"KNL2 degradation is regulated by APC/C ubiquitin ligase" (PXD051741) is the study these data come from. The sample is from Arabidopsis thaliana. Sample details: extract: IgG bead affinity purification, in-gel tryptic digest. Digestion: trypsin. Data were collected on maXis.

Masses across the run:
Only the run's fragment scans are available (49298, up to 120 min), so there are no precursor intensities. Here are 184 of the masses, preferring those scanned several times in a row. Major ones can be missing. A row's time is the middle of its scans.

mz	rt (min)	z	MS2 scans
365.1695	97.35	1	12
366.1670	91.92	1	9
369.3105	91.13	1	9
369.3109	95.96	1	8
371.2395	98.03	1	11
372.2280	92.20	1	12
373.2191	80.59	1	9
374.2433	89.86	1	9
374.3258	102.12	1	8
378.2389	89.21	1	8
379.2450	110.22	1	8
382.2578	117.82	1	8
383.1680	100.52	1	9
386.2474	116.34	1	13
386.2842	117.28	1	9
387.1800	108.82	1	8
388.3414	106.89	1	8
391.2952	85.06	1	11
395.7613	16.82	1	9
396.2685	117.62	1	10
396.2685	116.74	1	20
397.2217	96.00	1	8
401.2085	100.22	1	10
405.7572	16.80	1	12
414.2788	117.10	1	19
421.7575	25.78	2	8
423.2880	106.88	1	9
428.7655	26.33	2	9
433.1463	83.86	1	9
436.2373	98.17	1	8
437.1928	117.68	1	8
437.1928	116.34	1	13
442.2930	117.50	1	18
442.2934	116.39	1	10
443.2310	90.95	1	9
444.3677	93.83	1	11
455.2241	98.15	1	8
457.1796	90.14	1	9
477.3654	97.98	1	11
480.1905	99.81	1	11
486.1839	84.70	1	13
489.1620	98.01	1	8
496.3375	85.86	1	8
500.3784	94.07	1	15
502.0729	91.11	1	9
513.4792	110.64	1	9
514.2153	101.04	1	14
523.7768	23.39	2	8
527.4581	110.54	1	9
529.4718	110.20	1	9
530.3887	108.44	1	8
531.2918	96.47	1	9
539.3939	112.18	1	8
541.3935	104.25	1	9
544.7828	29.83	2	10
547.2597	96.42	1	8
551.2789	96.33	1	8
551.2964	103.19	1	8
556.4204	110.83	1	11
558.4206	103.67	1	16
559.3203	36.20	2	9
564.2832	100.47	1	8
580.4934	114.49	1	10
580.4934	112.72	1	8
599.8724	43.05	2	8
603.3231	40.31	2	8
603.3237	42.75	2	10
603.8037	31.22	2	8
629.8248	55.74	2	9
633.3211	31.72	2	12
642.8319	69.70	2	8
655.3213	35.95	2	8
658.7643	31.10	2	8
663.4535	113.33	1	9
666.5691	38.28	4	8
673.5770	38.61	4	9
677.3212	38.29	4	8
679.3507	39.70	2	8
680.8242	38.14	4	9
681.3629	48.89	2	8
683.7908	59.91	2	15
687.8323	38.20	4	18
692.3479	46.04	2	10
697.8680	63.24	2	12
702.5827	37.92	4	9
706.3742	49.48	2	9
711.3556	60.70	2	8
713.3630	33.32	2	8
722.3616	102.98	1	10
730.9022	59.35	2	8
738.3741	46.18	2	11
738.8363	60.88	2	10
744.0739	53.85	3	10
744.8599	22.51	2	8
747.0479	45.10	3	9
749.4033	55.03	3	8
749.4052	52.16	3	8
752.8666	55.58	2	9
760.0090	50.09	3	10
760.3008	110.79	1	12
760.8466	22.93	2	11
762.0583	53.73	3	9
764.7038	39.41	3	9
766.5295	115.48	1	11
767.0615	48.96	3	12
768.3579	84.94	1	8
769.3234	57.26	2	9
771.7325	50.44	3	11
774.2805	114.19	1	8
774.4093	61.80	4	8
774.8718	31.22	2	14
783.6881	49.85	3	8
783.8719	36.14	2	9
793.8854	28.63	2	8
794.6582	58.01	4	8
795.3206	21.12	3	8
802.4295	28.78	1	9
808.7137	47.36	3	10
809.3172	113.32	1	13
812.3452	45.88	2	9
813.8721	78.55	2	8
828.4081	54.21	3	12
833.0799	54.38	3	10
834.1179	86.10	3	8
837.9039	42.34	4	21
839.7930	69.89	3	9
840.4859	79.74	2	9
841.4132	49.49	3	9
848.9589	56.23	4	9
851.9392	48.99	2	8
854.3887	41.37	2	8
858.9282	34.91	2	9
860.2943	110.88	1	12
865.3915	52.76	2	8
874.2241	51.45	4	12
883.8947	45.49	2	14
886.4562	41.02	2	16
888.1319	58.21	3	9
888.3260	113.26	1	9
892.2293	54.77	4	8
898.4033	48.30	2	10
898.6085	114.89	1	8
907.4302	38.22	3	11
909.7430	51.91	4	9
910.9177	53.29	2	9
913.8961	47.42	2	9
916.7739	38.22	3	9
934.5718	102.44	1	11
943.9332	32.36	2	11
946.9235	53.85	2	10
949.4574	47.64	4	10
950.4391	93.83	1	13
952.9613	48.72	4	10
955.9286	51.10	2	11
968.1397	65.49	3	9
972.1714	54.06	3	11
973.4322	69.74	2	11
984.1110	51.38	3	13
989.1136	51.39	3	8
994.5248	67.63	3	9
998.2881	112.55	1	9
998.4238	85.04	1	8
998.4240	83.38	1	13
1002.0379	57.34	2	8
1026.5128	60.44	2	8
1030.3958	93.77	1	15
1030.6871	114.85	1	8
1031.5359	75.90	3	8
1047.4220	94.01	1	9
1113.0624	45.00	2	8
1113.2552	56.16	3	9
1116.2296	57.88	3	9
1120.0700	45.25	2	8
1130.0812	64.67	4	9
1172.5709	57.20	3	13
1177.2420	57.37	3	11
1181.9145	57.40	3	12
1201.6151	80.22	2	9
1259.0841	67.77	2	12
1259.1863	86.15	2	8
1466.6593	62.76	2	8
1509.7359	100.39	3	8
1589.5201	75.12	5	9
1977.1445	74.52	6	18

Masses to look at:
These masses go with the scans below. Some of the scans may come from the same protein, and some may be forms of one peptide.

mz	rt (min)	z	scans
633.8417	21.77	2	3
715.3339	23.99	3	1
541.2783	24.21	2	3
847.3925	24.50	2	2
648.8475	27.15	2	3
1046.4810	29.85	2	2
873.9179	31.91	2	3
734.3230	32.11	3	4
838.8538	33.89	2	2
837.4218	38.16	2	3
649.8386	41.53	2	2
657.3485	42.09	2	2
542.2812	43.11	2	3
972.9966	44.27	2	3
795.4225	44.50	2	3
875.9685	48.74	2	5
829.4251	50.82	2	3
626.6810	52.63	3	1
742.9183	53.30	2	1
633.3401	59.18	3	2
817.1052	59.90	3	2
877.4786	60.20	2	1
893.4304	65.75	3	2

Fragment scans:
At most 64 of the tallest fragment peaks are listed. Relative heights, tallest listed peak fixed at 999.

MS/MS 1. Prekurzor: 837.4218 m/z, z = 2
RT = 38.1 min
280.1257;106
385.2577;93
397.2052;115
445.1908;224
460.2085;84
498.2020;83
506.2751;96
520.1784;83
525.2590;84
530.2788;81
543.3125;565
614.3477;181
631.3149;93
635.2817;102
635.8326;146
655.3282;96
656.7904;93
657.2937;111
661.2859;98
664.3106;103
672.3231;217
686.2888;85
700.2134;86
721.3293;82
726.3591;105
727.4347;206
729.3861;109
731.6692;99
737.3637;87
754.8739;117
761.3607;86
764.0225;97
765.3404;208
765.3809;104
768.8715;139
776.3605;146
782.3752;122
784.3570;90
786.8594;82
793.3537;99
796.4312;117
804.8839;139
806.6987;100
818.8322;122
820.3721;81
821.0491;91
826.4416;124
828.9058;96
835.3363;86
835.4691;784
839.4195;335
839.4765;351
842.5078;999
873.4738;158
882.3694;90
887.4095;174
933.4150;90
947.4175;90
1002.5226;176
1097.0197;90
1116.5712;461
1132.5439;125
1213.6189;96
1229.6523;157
Plausible peptides: {"VSEEINQM[Oxidation]LAPLADK": "probable"}
Fragment matches:
m/z 397.21: int(PLAD)
m/z 445.19: b4
m/z 543.31: y5
m/z 614.35: y6
m/z 672.32: b6
m/z 727.43: y7
m/z 782.38: b7-H2O
m/z 828.91: p-NH3 2+
m/z 947.42: b8
m/z 1002.52: y9
m/z 1116.57: y10
m/z 1229.65: y11

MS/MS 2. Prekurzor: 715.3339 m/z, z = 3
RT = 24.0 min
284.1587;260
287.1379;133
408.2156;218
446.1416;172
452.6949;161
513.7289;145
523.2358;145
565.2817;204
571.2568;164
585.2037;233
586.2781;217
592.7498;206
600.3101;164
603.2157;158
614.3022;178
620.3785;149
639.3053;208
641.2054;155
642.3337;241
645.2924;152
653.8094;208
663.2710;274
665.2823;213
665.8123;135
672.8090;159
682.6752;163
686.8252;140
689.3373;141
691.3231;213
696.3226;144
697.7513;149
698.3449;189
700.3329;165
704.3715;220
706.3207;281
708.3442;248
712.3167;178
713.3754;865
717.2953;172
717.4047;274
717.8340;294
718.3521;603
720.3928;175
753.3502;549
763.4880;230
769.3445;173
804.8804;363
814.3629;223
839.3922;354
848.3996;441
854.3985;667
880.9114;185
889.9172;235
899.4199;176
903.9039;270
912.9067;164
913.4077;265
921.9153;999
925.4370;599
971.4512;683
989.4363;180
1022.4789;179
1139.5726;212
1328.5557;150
Plausible peptides: {"TTVM[Oxidation]SGSSHTTLATNTESFR": "secure"}
Fragment matches:
m/z 284.16: b3-H2O
m/z 452.69: b9 2+
m/z 639.31: y5
m/z 689.34: y12 2+
m/z 696.32: b14 2+
m/z 753.35: y6
m/z 804.88: y15 2+
m/z 839.39: y16-H2O 2+
m/z 848.40: y16 2+
m/z 854.40: y7
m/z 889.92: y17-CH4SO 2+
m/z 912.91: y17-H2O 2+
m/z 913.41: y17-NH3 2+
m/z 921.92: y17 2+
m/z 925.44: y8
m/z 971.45: y18 2+
m/z 1139.57: y10

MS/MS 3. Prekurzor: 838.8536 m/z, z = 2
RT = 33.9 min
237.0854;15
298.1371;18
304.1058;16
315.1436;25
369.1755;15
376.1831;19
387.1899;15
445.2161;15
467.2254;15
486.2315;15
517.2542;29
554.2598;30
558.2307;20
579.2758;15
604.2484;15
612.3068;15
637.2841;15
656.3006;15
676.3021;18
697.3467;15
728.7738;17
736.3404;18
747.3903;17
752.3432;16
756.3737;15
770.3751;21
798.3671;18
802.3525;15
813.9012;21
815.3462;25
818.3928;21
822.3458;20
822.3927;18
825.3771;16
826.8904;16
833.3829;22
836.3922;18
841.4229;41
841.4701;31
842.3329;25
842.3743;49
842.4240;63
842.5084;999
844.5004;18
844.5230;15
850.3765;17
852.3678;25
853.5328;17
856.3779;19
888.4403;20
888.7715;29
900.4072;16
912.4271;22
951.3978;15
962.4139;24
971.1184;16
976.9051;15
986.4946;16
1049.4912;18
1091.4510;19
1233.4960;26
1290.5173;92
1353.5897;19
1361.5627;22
Plausible peptides: {"DSLAGGSSEGDFEYSR": "probable"}
Fragment matches:
m/z 298.14: b3-H2O
m/z 369.18: b4-H2O
m/z 387.19: b4
m/z 554.26: y4
m/z 1233.50: y11
m/z 1290.52: y12
m/z 1361.56: y13

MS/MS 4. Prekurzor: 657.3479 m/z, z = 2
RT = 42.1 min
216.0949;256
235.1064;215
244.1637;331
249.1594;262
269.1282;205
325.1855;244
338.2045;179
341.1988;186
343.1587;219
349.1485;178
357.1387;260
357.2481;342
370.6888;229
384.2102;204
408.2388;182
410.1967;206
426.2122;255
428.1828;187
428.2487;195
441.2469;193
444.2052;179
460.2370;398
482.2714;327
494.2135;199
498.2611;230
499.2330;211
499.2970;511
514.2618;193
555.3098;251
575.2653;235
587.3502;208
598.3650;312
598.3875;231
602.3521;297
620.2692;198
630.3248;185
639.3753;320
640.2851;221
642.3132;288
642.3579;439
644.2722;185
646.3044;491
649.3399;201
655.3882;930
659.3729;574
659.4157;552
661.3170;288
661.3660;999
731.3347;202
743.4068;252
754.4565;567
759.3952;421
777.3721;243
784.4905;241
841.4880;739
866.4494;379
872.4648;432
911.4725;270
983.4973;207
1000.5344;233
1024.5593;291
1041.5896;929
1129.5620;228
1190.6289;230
Plausible peptides: {"ALEQLLADSEPK": "secure"}
Fragment matches:
m/z 244.16: y2
m/z 460.24: y4
m/z 555.31: b5
m/z 575.27: y5
m/z 646.30: y6
m/z 759.40: y7
m/z 872.46: y8
m/z 983.50: y9-NH3
m/z 1000.53: y9
m/z 1129.56: y10

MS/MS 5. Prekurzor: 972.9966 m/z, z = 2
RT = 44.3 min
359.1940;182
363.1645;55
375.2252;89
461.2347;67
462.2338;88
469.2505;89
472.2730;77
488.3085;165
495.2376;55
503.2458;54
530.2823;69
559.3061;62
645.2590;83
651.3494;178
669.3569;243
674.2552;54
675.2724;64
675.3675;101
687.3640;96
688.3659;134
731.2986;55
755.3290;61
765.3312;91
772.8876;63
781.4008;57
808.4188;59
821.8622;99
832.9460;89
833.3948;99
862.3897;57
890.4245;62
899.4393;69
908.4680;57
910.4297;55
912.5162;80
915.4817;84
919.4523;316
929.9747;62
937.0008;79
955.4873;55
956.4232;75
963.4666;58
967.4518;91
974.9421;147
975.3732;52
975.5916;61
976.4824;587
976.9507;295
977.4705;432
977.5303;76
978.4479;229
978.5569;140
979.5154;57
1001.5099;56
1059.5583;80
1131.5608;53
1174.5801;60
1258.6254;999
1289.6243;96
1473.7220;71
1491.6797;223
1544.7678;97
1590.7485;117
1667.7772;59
Plausible peptides: {"LSSIASQPELPSTFQPDK": "probable"}
Fragment matches:
m/z 359.19: y3
m/z 472.27: b5
m/z 559.31: b6
m/z 669.36: b7-H2O
m/z 687.36: b7
m/z 772.89: y14 2+
m/z 919.45: y8
m/z 1258.63: y11
m/z 1473.72: y13
m/z 1544.77: y14

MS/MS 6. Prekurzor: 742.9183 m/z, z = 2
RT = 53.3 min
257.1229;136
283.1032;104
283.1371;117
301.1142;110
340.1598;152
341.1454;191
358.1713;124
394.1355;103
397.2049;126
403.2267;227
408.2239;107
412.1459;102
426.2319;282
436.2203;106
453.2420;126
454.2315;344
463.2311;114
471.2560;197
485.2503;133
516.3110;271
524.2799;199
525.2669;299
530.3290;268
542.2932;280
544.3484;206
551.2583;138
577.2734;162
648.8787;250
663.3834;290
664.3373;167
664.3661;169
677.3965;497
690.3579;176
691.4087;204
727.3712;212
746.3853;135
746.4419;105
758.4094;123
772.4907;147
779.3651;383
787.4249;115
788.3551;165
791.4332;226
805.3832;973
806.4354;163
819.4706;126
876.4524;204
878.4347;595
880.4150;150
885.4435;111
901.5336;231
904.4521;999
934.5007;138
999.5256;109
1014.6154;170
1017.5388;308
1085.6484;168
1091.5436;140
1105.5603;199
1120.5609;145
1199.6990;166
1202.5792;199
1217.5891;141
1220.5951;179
Plausible peptides: {"TSPNALELLQLSAK": "probable"}
Fragment matches:
m/z 648.88: y12 2+
m/z 772.49: y7
m/z 901.53: y8
m/z 1014.62: y9
m/z 1085.65: y10
m/z 1199.70: y11

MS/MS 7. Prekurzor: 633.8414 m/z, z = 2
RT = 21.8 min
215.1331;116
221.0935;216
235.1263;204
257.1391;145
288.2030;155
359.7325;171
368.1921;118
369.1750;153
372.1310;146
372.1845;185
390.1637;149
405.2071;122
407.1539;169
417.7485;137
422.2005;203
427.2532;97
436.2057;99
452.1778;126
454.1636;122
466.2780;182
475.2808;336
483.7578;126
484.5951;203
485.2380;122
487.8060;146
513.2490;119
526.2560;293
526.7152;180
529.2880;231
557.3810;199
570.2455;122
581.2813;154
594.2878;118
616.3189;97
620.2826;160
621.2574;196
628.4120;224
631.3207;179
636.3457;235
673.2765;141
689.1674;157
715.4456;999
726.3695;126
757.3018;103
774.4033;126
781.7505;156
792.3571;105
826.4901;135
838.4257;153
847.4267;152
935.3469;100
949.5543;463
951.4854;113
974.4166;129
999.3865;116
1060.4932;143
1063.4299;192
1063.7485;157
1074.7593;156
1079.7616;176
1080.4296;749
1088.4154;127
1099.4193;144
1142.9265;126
Plausible peptides: {"ESTPHSAVVALR": "probable"}
Fragment matches:
m/z 288.20: y2
m/z 417.75: y8-H2O 2+
m/z 466.28: y9-H2O 2+
m/z 475.28: y9 2+
m/z 557.38: y5
m/z 621.26: b6-H2O
m/z 628.41: y6
m/z 715.45: y7
m/z 949.55: y9

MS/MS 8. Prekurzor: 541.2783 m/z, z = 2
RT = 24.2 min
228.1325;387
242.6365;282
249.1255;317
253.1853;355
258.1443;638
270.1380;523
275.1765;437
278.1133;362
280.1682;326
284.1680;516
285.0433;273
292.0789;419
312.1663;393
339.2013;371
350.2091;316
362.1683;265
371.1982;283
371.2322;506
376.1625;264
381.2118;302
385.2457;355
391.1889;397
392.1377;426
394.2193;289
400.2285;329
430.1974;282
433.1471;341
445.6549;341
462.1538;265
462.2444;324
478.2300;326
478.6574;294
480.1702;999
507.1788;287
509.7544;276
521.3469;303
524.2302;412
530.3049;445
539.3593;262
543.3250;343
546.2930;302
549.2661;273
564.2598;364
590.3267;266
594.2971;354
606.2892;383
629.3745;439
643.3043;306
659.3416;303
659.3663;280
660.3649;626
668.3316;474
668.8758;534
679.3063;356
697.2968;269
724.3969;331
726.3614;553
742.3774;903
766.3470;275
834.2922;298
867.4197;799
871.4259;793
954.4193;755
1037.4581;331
Plausible peptides: no confident match

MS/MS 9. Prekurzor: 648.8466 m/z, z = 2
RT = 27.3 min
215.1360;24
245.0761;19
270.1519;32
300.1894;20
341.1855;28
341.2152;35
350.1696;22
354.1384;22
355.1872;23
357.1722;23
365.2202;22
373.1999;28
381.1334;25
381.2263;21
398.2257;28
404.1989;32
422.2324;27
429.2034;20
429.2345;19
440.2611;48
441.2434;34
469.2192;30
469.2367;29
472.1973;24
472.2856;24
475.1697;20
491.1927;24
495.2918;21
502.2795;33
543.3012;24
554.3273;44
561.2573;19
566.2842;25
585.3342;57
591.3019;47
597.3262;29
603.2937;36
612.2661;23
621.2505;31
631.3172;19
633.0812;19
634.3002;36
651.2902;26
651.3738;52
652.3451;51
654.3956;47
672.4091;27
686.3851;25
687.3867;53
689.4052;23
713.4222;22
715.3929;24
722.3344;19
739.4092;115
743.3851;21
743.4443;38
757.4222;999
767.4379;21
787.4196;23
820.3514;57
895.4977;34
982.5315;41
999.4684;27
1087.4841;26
Plausible peptides: {"SNISGANVPNVPK": "probable"}
Fragment matches:
m/z 554.33: y5
m/z 767.44: y7
m/z 895.50: y9
m/z 982.53: y10

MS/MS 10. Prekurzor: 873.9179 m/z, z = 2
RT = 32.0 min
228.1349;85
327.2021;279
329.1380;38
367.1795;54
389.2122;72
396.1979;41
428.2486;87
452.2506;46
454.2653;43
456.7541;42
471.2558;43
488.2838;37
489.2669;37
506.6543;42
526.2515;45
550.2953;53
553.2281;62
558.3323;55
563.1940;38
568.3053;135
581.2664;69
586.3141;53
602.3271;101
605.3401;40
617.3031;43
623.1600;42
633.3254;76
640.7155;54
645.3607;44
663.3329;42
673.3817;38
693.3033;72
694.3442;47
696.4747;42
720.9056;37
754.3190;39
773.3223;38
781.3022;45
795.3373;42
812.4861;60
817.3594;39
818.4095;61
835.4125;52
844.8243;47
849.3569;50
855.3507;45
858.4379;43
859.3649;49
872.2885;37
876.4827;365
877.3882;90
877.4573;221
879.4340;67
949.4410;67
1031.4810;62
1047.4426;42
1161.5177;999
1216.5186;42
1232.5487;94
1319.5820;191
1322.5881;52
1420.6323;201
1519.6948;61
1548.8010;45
Plausible peptides: {"NLVTSAPDMSENVNQK": "secure"}
Fragment matches:
m/z 228.13: b2
m/z 327.20: b3
m/z 389.21: y3
m/z 428.25: b4
m/z 471.26: y4-NH3
m/z 488.28: y4
m/z 568.31: b6-H2O
m/z 581.27: y10 2+
m/z 586.31: b6
m/z 602.33: y5
m/z 818.41: y7
m/z 949.44: y8
m/z 1047.44: y9-NH3
m/z 1161.52: y10
m/z 1232.55: y11
m/z 1319.58: y12
m/z 1420.63: y13
m/z 1519.69: y14

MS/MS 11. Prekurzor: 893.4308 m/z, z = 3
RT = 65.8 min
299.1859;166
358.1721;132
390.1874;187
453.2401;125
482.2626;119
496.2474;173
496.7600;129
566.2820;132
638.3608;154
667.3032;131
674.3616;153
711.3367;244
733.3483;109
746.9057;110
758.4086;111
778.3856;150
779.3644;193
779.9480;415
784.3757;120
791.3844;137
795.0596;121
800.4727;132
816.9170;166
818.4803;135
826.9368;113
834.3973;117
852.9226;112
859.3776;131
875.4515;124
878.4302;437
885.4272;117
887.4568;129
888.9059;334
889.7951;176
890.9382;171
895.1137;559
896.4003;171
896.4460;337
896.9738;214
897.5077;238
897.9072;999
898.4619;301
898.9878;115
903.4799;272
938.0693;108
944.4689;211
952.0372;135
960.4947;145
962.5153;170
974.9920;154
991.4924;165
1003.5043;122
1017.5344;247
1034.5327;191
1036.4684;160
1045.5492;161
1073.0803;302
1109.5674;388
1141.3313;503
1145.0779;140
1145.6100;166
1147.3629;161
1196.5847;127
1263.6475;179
Plausible peptides: {"FSTAFGQIQSYDTSIEDLQAEISK": "uncertain"}
Fragment matches:
m/z 903.48: y8
m/z 1145.61: y10

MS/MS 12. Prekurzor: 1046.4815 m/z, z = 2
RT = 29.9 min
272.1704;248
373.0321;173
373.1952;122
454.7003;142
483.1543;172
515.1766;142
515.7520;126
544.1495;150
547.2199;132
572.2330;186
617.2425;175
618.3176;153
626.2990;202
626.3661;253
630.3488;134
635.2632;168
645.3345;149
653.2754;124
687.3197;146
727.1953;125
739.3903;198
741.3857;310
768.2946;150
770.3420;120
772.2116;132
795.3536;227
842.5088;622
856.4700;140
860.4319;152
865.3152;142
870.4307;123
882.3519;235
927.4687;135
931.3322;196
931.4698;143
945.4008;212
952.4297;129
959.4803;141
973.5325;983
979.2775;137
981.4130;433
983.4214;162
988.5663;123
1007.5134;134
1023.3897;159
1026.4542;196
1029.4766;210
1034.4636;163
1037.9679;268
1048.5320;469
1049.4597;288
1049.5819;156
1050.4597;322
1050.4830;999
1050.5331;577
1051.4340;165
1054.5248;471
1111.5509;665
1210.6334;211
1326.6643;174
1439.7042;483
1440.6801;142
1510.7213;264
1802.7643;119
Plausible peptides: {"TSTEYAN[Deamidated]NVGPSQQDNLPR": "favoured", "TSTEYANN[Deamidated]VGPSQQDNLPR": "outside chance"}
Localization is not certain.
Fragment matches for the first candidate:
m/z 272.17: y2
m/z 635.26: b6-H2O
m/z 653.28: b6
m/z 768.29: b7
m/z 865.32: b8-NH3
m/z 870.43: y7
m/z 882.35: b8
m/z 952.43: y17 2+
m/z 981.41: b9
m/z 1037.97: p-NH3 2+
m/z 1054.52: y9
m/z 1111.55: y10
m/z 1210.63: y11
m/z 1439.70: y13
m/z 1510.72: y14
m/z 1802.76: b17-H2O

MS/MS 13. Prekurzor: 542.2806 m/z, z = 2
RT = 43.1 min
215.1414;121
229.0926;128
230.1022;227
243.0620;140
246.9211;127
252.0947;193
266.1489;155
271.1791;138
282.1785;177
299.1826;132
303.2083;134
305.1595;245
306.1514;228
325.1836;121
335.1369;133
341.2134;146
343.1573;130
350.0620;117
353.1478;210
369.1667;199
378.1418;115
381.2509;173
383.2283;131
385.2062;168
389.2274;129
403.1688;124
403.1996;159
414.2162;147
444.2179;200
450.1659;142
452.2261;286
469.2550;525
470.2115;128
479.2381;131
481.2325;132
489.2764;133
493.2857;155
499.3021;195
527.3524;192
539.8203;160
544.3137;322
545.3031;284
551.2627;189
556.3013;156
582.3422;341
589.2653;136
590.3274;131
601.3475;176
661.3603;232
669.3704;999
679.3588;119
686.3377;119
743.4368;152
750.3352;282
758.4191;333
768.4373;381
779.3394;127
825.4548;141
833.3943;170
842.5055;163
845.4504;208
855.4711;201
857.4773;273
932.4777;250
Plausible peptides: {"NNSVSLFFR": "secure"}
Fragment matches:
m/z 229.09: b2
m/z 305.16: y2-NH3
m/z 452.23: y3-NH3
m/z 469.26: y3
m/z 582.34: y4
m/z 669.37: y5
m/z 768.44: y6
m/z 855.47: y7

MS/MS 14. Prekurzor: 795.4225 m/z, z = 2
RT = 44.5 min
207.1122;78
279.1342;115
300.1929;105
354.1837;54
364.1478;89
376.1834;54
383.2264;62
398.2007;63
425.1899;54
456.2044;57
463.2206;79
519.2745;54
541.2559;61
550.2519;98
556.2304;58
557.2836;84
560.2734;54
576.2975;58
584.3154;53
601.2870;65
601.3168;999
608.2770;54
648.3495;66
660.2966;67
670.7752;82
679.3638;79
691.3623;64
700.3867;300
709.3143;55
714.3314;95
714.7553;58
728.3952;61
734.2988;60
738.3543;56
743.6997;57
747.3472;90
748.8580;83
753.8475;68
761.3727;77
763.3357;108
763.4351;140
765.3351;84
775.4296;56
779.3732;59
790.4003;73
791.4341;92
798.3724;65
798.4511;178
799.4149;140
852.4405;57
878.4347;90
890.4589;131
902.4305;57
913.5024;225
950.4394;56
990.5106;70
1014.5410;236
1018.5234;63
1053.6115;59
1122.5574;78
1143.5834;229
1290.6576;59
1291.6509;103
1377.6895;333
Plausible peptides: {"LVSFETNVVPEEVK": "secure"}
Fragment matches:
m/z 300.19: b3
m/z 364.15: int(SFE)
m/z 463.22: int(VSFE)
m/z 576.30: b5
m/z 601.32: y5
m/z 700.39: y6
m/z 890.46: b8
m/z 913.50: y8
m/z 1014.54: y9
m/z 1143.58: y10
m/z 1290.66: y11
m/z 1377.69: y12

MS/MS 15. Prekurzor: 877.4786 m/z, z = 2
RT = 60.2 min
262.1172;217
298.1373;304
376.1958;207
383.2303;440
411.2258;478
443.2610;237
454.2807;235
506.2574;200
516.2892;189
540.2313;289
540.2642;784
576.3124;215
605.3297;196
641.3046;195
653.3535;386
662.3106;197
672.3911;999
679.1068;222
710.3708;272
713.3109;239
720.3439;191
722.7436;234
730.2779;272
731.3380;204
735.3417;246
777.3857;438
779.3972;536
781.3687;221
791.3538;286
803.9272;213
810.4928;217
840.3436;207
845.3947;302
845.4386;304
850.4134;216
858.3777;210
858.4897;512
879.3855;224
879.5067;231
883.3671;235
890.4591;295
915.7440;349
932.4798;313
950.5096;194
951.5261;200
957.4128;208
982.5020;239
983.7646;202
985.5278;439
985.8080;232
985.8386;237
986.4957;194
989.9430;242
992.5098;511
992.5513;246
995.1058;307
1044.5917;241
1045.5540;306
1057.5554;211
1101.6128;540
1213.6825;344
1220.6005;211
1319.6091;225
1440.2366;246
Plausible peptides: {"[Delta:H(2)C(2)]-AAEIELGSVSVPSLDIK": "uncertain"}
Fragment matches:
m/z 298.14: b3
m/z 383.23: a4
m/z 411.23: b4
m/z 540.26: b5
m/z 653.35: b6
m/z 672.39: y6
m/z 710.37: b7
m/z 779.40: b8-H2O
m/z 858.49: y8
m/z 1044.59: y10
m/z 1101.61: y11

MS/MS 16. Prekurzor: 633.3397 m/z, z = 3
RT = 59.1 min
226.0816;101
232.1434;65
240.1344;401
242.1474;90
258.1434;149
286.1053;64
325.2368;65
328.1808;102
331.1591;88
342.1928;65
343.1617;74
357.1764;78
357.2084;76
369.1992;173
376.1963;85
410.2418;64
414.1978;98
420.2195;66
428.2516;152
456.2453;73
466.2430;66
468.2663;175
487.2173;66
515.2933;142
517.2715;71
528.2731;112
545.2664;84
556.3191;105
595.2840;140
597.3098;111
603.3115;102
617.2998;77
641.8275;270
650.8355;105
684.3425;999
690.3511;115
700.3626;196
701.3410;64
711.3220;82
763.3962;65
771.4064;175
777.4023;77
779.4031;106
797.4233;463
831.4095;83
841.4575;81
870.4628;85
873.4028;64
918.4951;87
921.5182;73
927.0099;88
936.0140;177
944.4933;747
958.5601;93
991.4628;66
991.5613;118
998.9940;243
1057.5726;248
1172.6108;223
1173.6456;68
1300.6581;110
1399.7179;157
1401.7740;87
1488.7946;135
Plausible peptides: {"GTVVAAVQDLFISEVHGR": "secure"}
Fragment matches:
m/z 232.14: y2
m/z 240.13: b3-H2O
m/z 242.15: int(VAA)
m/z 258.14: b3
m/z 343.16: int(VQD)
m/z 357.18: int(QDL)
m/z 357.21: b4
m/z 369.20: y3
m/z 410.24: b5-H2O
m/z 414.20: int(AVQD)
m/z 428.25: b5
m/z 456.25: int(VQDL)
m/z 468.27: y4
m/z 597.31: y5
m/z 641.83: y11-H2O 2+
m/z 650.84: y11 2+
m/z 684.34: y6
m/z 700.36: y12 2+
m/z 771.41: y14 2+
m/z 779.40: y7-H2O
m/z 797.42: y7
m/z 841.46: b9
m/z 870.46: y16 2+
m/z 944.49: y8
m/z 1057.57: y9
m/z 1172.61: y10
m/z 1300.66: y11
m/z 1399.72: y12

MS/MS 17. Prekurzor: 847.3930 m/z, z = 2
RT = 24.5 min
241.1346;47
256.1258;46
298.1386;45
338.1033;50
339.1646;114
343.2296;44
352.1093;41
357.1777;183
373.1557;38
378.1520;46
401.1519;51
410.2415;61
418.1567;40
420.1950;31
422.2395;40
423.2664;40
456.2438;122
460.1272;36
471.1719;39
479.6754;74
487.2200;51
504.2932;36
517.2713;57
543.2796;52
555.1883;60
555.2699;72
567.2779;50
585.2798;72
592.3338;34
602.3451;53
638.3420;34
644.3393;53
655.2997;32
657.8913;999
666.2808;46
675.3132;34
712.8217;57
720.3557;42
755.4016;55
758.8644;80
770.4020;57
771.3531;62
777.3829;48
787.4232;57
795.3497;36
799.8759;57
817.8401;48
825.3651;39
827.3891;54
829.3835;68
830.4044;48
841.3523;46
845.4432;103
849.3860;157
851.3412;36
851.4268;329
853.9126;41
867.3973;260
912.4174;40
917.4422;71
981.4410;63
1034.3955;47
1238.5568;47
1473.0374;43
Plausible peptides: {"EVQVEQNPNSM[Oxidation]FQK": "probable"}
Fragment matches:
m/z 339.16: b3-H2O
m/z 357.18: b3
m/z 422.24: y3
m/z 456.24: b4
m/z 567.28: b5-H2O
m/z 585.28: b5
m/z 827.39: b7
m/z 849.39: y7-H2O
m/z 867.40: y7
m/z 917.44: y8-CH4SO
m/z 981.44: y8
m/z 1238.56: y10

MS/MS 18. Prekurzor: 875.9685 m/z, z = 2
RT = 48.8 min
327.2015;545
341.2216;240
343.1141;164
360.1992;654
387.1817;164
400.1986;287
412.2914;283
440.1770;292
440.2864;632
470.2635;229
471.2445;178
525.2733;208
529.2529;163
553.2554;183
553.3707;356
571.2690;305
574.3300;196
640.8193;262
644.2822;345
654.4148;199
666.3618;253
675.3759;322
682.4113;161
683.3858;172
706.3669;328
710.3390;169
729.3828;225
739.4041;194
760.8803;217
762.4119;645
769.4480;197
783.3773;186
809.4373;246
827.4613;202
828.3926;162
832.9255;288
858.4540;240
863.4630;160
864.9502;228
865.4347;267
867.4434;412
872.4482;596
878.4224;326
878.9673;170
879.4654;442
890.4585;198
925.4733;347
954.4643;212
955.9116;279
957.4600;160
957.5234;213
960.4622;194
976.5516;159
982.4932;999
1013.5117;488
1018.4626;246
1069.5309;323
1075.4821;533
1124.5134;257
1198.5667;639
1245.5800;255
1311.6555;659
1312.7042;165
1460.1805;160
Plausible peptides: {"LVNILESGYSTTIGQR": "secure"}
Fragment matches:
m/z 327.20: b3
m/z 360.20: y3
m/z 412.29: a4
m/z 440.29: b4
m/z 470.26: int(NILE)
m/z 553.37: b5
m/z 574.33: y5
m/z 654.41: a6
m/z 675.38: y6
m/z 682.41: b6
m/z 760.88: y14-H2O 2+
m/z 762.41: y7
m/z 769.45: b7
m/z 809.44: b8-NH3
m/z 925.47: y8
m/z 982.49: y9
m/z 1069.53: y10
m/z 1198.57: y11
m/z 1311.66: y12

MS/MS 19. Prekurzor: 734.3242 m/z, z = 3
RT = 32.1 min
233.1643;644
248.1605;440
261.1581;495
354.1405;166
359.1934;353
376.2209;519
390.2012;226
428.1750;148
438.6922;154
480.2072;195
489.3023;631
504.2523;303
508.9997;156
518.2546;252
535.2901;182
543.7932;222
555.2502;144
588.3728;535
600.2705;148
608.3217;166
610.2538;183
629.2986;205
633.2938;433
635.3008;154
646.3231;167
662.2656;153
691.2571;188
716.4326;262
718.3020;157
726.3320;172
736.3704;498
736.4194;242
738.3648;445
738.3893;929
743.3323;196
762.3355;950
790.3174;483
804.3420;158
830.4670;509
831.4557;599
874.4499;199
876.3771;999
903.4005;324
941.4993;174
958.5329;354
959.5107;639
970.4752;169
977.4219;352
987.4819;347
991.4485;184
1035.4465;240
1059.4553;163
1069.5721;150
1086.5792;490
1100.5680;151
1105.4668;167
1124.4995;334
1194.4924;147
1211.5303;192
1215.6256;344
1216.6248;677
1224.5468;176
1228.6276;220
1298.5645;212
Plausible peptides: {"VSGDSSEQISSFTNEESQNR": "secure"}
Fragment matches:
m/z 428.18: b5-H2O
m/z 438.69: y7 2+
m/z 480.21: y8-H2O 2+
m/z 504.25: y4
m/z 633.29: y5
m/z 662.27: b7
m/z 762.34: y6
m/z 790.32: b8
m/z 876.38: y7
m/z 903.40: b9
m/z 977.42: y8
m/z 1059.46: b11-H2O
m/z 1124.50: y9
m/z 1194.49: y10-NH3
m/z 1211.53: y10
m/z 1224.55: b12
m/z 1298.56: y11

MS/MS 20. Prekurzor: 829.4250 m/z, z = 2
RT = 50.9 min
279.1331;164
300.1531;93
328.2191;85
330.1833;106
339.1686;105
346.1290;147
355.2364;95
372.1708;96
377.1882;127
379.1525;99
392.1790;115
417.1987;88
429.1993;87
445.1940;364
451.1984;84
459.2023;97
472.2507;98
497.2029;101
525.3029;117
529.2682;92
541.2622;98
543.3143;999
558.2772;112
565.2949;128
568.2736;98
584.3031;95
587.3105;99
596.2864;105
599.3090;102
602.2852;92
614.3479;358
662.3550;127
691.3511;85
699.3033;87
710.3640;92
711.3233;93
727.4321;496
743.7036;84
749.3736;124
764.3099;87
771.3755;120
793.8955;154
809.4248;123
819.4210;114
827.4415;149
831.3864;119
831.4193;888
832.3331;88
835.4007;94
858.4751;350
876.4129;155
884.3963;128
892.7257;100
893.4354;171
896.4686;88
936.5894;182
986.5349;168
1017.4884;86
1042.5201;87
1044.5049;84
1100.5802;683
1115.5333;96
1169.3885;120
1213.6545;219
Against scan 1, this peptide measures about 15.99 Da lighter. The peaks in common include that scan's b4, y5, y6 and y7. Moved by the same mass: scan 1's y9 to 986.53, y10 to 1100.58, y11 to 1213.65.
Plausible peptides: {"VSEEINQMLAPLADK": "secure"}
Fragment matches:
m/z 300.15: int(LAD)
m/z 417.20: a4
m/z 445.19: b4
m/z 525.30: y5-H2O
m/z 543.31: y5
m/z 558.28: b5
m/z 614.35: y6
m/z 727.43: y7
m/z 771.38: y14-NH3 2+
m/z 858.48: y8
m/z 986.53: y9
m/z 1044.50: b9
m/z 1100.58: y10
m/z 1115.53: b10
m/z 1213.65: y11

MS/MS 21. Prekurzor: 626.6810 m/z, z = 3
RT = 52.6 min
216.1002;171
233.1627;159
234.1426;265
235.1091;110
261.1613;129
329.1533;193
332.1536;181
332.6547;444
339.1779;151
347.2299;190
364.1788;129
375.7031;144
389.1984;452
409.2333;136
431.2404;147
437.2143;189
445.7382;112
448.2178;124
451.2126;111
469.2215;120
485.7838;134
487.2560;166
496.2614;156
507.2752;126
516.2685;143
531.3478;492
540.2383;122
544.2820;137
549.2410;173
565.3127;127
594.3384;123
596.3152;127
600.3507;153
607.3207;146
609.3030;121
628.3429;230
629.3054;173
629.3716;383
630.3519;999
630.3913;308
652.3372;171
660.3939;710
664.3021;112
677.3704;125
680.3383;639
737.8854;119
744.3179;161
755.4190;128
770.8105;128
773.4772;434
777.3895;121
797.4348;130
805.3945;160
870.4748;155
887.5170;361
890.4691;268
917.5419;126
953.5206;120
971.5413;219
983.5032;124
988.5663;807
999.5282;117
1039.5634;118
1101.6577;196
Plausible peptides: {"DKHADIPITNLEALLSK": "secure"}
Fragment matches:
m/z 234.14: y2
m/z 332.15: b6-NH3 2+
m/z 347.23: y3
m/z 389.20: b7 2+
m/z 437.21: int(HADI)
m/z 445.74: b8 2+
m/z 485.78: y9-H2O 2+
m/z 487.26: b9-H2O 2+
m/z 496.26: b9 2+
m/z 531.35: y5
m/z 544.28: b10-H2O 2+
m/z 549.24: b5-H2O
m/z 652.34: a6
m/z 660.39: y6
m/z 680.34: b6
m/z 773.48: y7
m/z 777.39: b7
m/z 887.52: y8
m/z 890.47: b8
m/z 971.54: y9-NH3
m/z 988.57: y9
m/z 1101.66: y10

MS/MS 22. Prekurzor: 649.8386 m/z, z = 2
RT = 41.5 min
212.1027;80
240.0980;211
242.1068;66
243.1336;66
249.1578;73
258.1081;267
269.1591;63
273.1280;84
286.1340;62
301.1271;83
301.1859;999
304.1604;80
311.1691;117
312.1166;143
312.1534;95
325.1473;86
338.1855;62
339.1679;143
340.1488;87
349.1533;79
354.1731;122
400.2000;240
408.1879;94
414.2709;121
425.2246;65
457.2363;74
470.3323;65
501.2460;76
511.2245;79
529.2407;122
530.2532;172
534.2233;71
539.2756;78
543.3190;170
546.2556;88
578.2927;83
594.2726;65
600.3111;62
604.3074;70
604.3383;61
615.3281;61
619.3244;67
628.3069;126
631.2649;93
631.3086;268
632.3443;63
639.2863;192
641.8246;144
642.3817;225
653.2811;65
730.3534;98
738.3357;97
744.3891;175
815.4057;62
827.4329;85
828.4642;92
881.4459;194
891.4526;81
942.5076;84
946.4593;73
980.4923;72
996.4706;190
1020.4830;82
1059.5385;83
Plausible peptides: {"EQVNWVEIPGK": "secure"}
Fragment matches:
m/z 240.10: b2-H2O
m/z 258.11: b2
m/z 301.19: y3
m/z 339.17: b3-H2O
m/z 340.15: b3-NH3
m/z 400.20: int(VNW)
m/z 414.27: y4
m/z 529.24: int(NWVE)
m/z 543.32: y5
m/z 639.29: b5-H2O
m/z 642.38: y6
m/z 828.46: y7
m/z 942.51: y8
m/z 980.49: b8-H2O

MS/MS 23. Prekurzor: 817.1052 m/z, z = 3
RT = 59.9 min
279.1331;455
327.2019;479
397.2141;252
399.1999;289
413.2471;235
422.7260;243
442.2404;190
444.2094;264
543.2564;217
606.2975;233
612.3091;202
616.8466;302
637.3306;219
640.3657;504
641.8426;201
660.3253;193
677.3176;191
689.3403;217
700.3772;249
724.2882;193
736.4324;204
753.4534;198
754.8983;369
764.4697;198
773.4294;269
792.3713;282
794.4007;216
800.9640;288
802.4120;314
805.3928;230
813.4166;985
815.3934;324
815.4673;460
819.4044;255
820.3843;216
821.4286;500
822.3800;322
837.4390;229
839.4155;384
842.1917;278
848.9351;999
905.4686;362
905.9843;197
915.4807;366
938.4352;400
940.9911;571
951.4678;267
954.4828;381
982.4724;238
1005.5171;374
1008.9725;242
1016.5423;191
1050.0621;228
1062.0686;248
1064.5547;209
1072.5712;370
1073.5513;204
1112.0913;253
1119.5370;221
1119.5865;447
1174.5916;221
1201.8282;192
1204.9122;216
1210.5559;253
Plausible peptides: {"INVLEALASGTGVEHEIATQQLR": "probable"}
Fragment matches:
m/z 327.20: b3
m/z 640.37: b6
m/z 736.43: b7-NH3
m/z 753.45: b7
m/z 802.41: b16-NH3 2+
m/z 813.42: y15 2+
m/z 848.94: y16 2+
m/z 905.47: y17 2+
m/z 940.99: y18 2+
m/z 1005.52: y19 2+
m/z 1062.07: y20 2+
m/z 1072.57: b21-H2O 2+

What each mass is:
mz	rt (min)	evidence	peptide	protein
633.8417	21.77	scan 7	ESTPHSAVVALR	SEC5A
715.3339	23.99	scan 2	TTVM[Oxidation]SGSSHTTLATNTESFR	MOS1
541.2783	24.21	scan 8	not assigned	-
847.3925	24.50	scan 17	EVQVEQNPNSM[Oxidation]FQK	MOS1
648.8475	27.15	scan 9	SNISGANVPNVPK	NET2D
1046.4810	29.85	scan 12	TSTEYAN[Deamidated]NVGPSQQDNLPR (site uncertain)	MOS1
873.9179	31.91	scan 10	NLVTSAPDMSENVNQK	MOS1
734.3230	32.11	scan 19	VSGDSSEQISSFTNEESQNR	MOS1
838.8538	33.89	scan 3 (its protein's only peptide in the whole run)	DSLAGGSSEGDFEYSR	Protein kinase domain-containing protein (A0A654EQ67) (rests on one peptide)
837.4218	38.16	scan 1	VSEEINQM[Oxidation]LAPLADK	Knl1 C-terminal RWD domain-containing protein (A0A5S9WX27)
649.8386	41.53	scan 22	EQVNWVEIPGK	Knl1 C-terminal RWD domain-containing protein (A0A5S9WX27)
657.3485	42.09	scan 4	ALEQLLADSEPK	PSD
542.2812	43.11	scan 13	NNSVSLFFR	NUP160
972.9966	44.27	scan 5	LSSIASQPELPSTFQPDK	ABC1 family protein (F4KIJ2)
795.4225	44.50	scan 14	LVSFETNVVPEEVK	At1g74260
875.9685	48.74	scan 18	LVNILESGYSTTIGQR	NUP160
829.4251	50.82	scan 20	VSEEINQMLAPLADK	Knl1 C-terminal RWD domain-containing protein (A0A5S9WX27)
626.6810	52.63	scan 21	DKHADIPITNLEALLSK	Knl1 C-terminal RWD domain-containing protein (A0A5S9WX27)
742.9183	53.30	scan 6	TSPNALELLQLSAK	NUP160
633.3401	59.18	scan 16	GTVVAAVQDLFISEVHGR	NUP160
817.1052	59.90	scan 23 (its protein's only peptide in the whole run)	INVLEALASGTGVEHEIATQQLR	KIN14P (rests on one peptide)
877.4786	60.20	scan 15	[Delta:H(2)C(2)]-AAEIELGSVSVPSLDIK (only a guess)	MOS1, if the peptide is right
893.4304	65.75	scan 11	FSTAFGQIQSYDTSIEDLQAEISK (uncertain)	NET2D, if the peptide is right

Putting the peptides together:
- Scans 1, 20, 21 and 22: 3 peptides of Knl1 C-terminal RWD domain-containing protein (C24_LOCUS7345, A0A5S9WX27). These scans cover residues 407-423 and 808-833 of its 1227 residues.
- Scans 2, 10, 12, 17 and 19: 5 peptides of Protein MODIFIER OF SNC1 1 (MOS1, Q9SB63). These scans cover residues 623-642, 764-782, 912-931, 1030-1045 and 1290-1303 of its 1412 residues. Scan 15 may belong here too.
- Scans 6, 13, 16 and 18: 4 peptides of Nuclear pore complex protein NUP160 (NUP160, Q9C811). These scans cover residues 79-92, 222-239, 515-523 and 597-612 of its 1495 residues.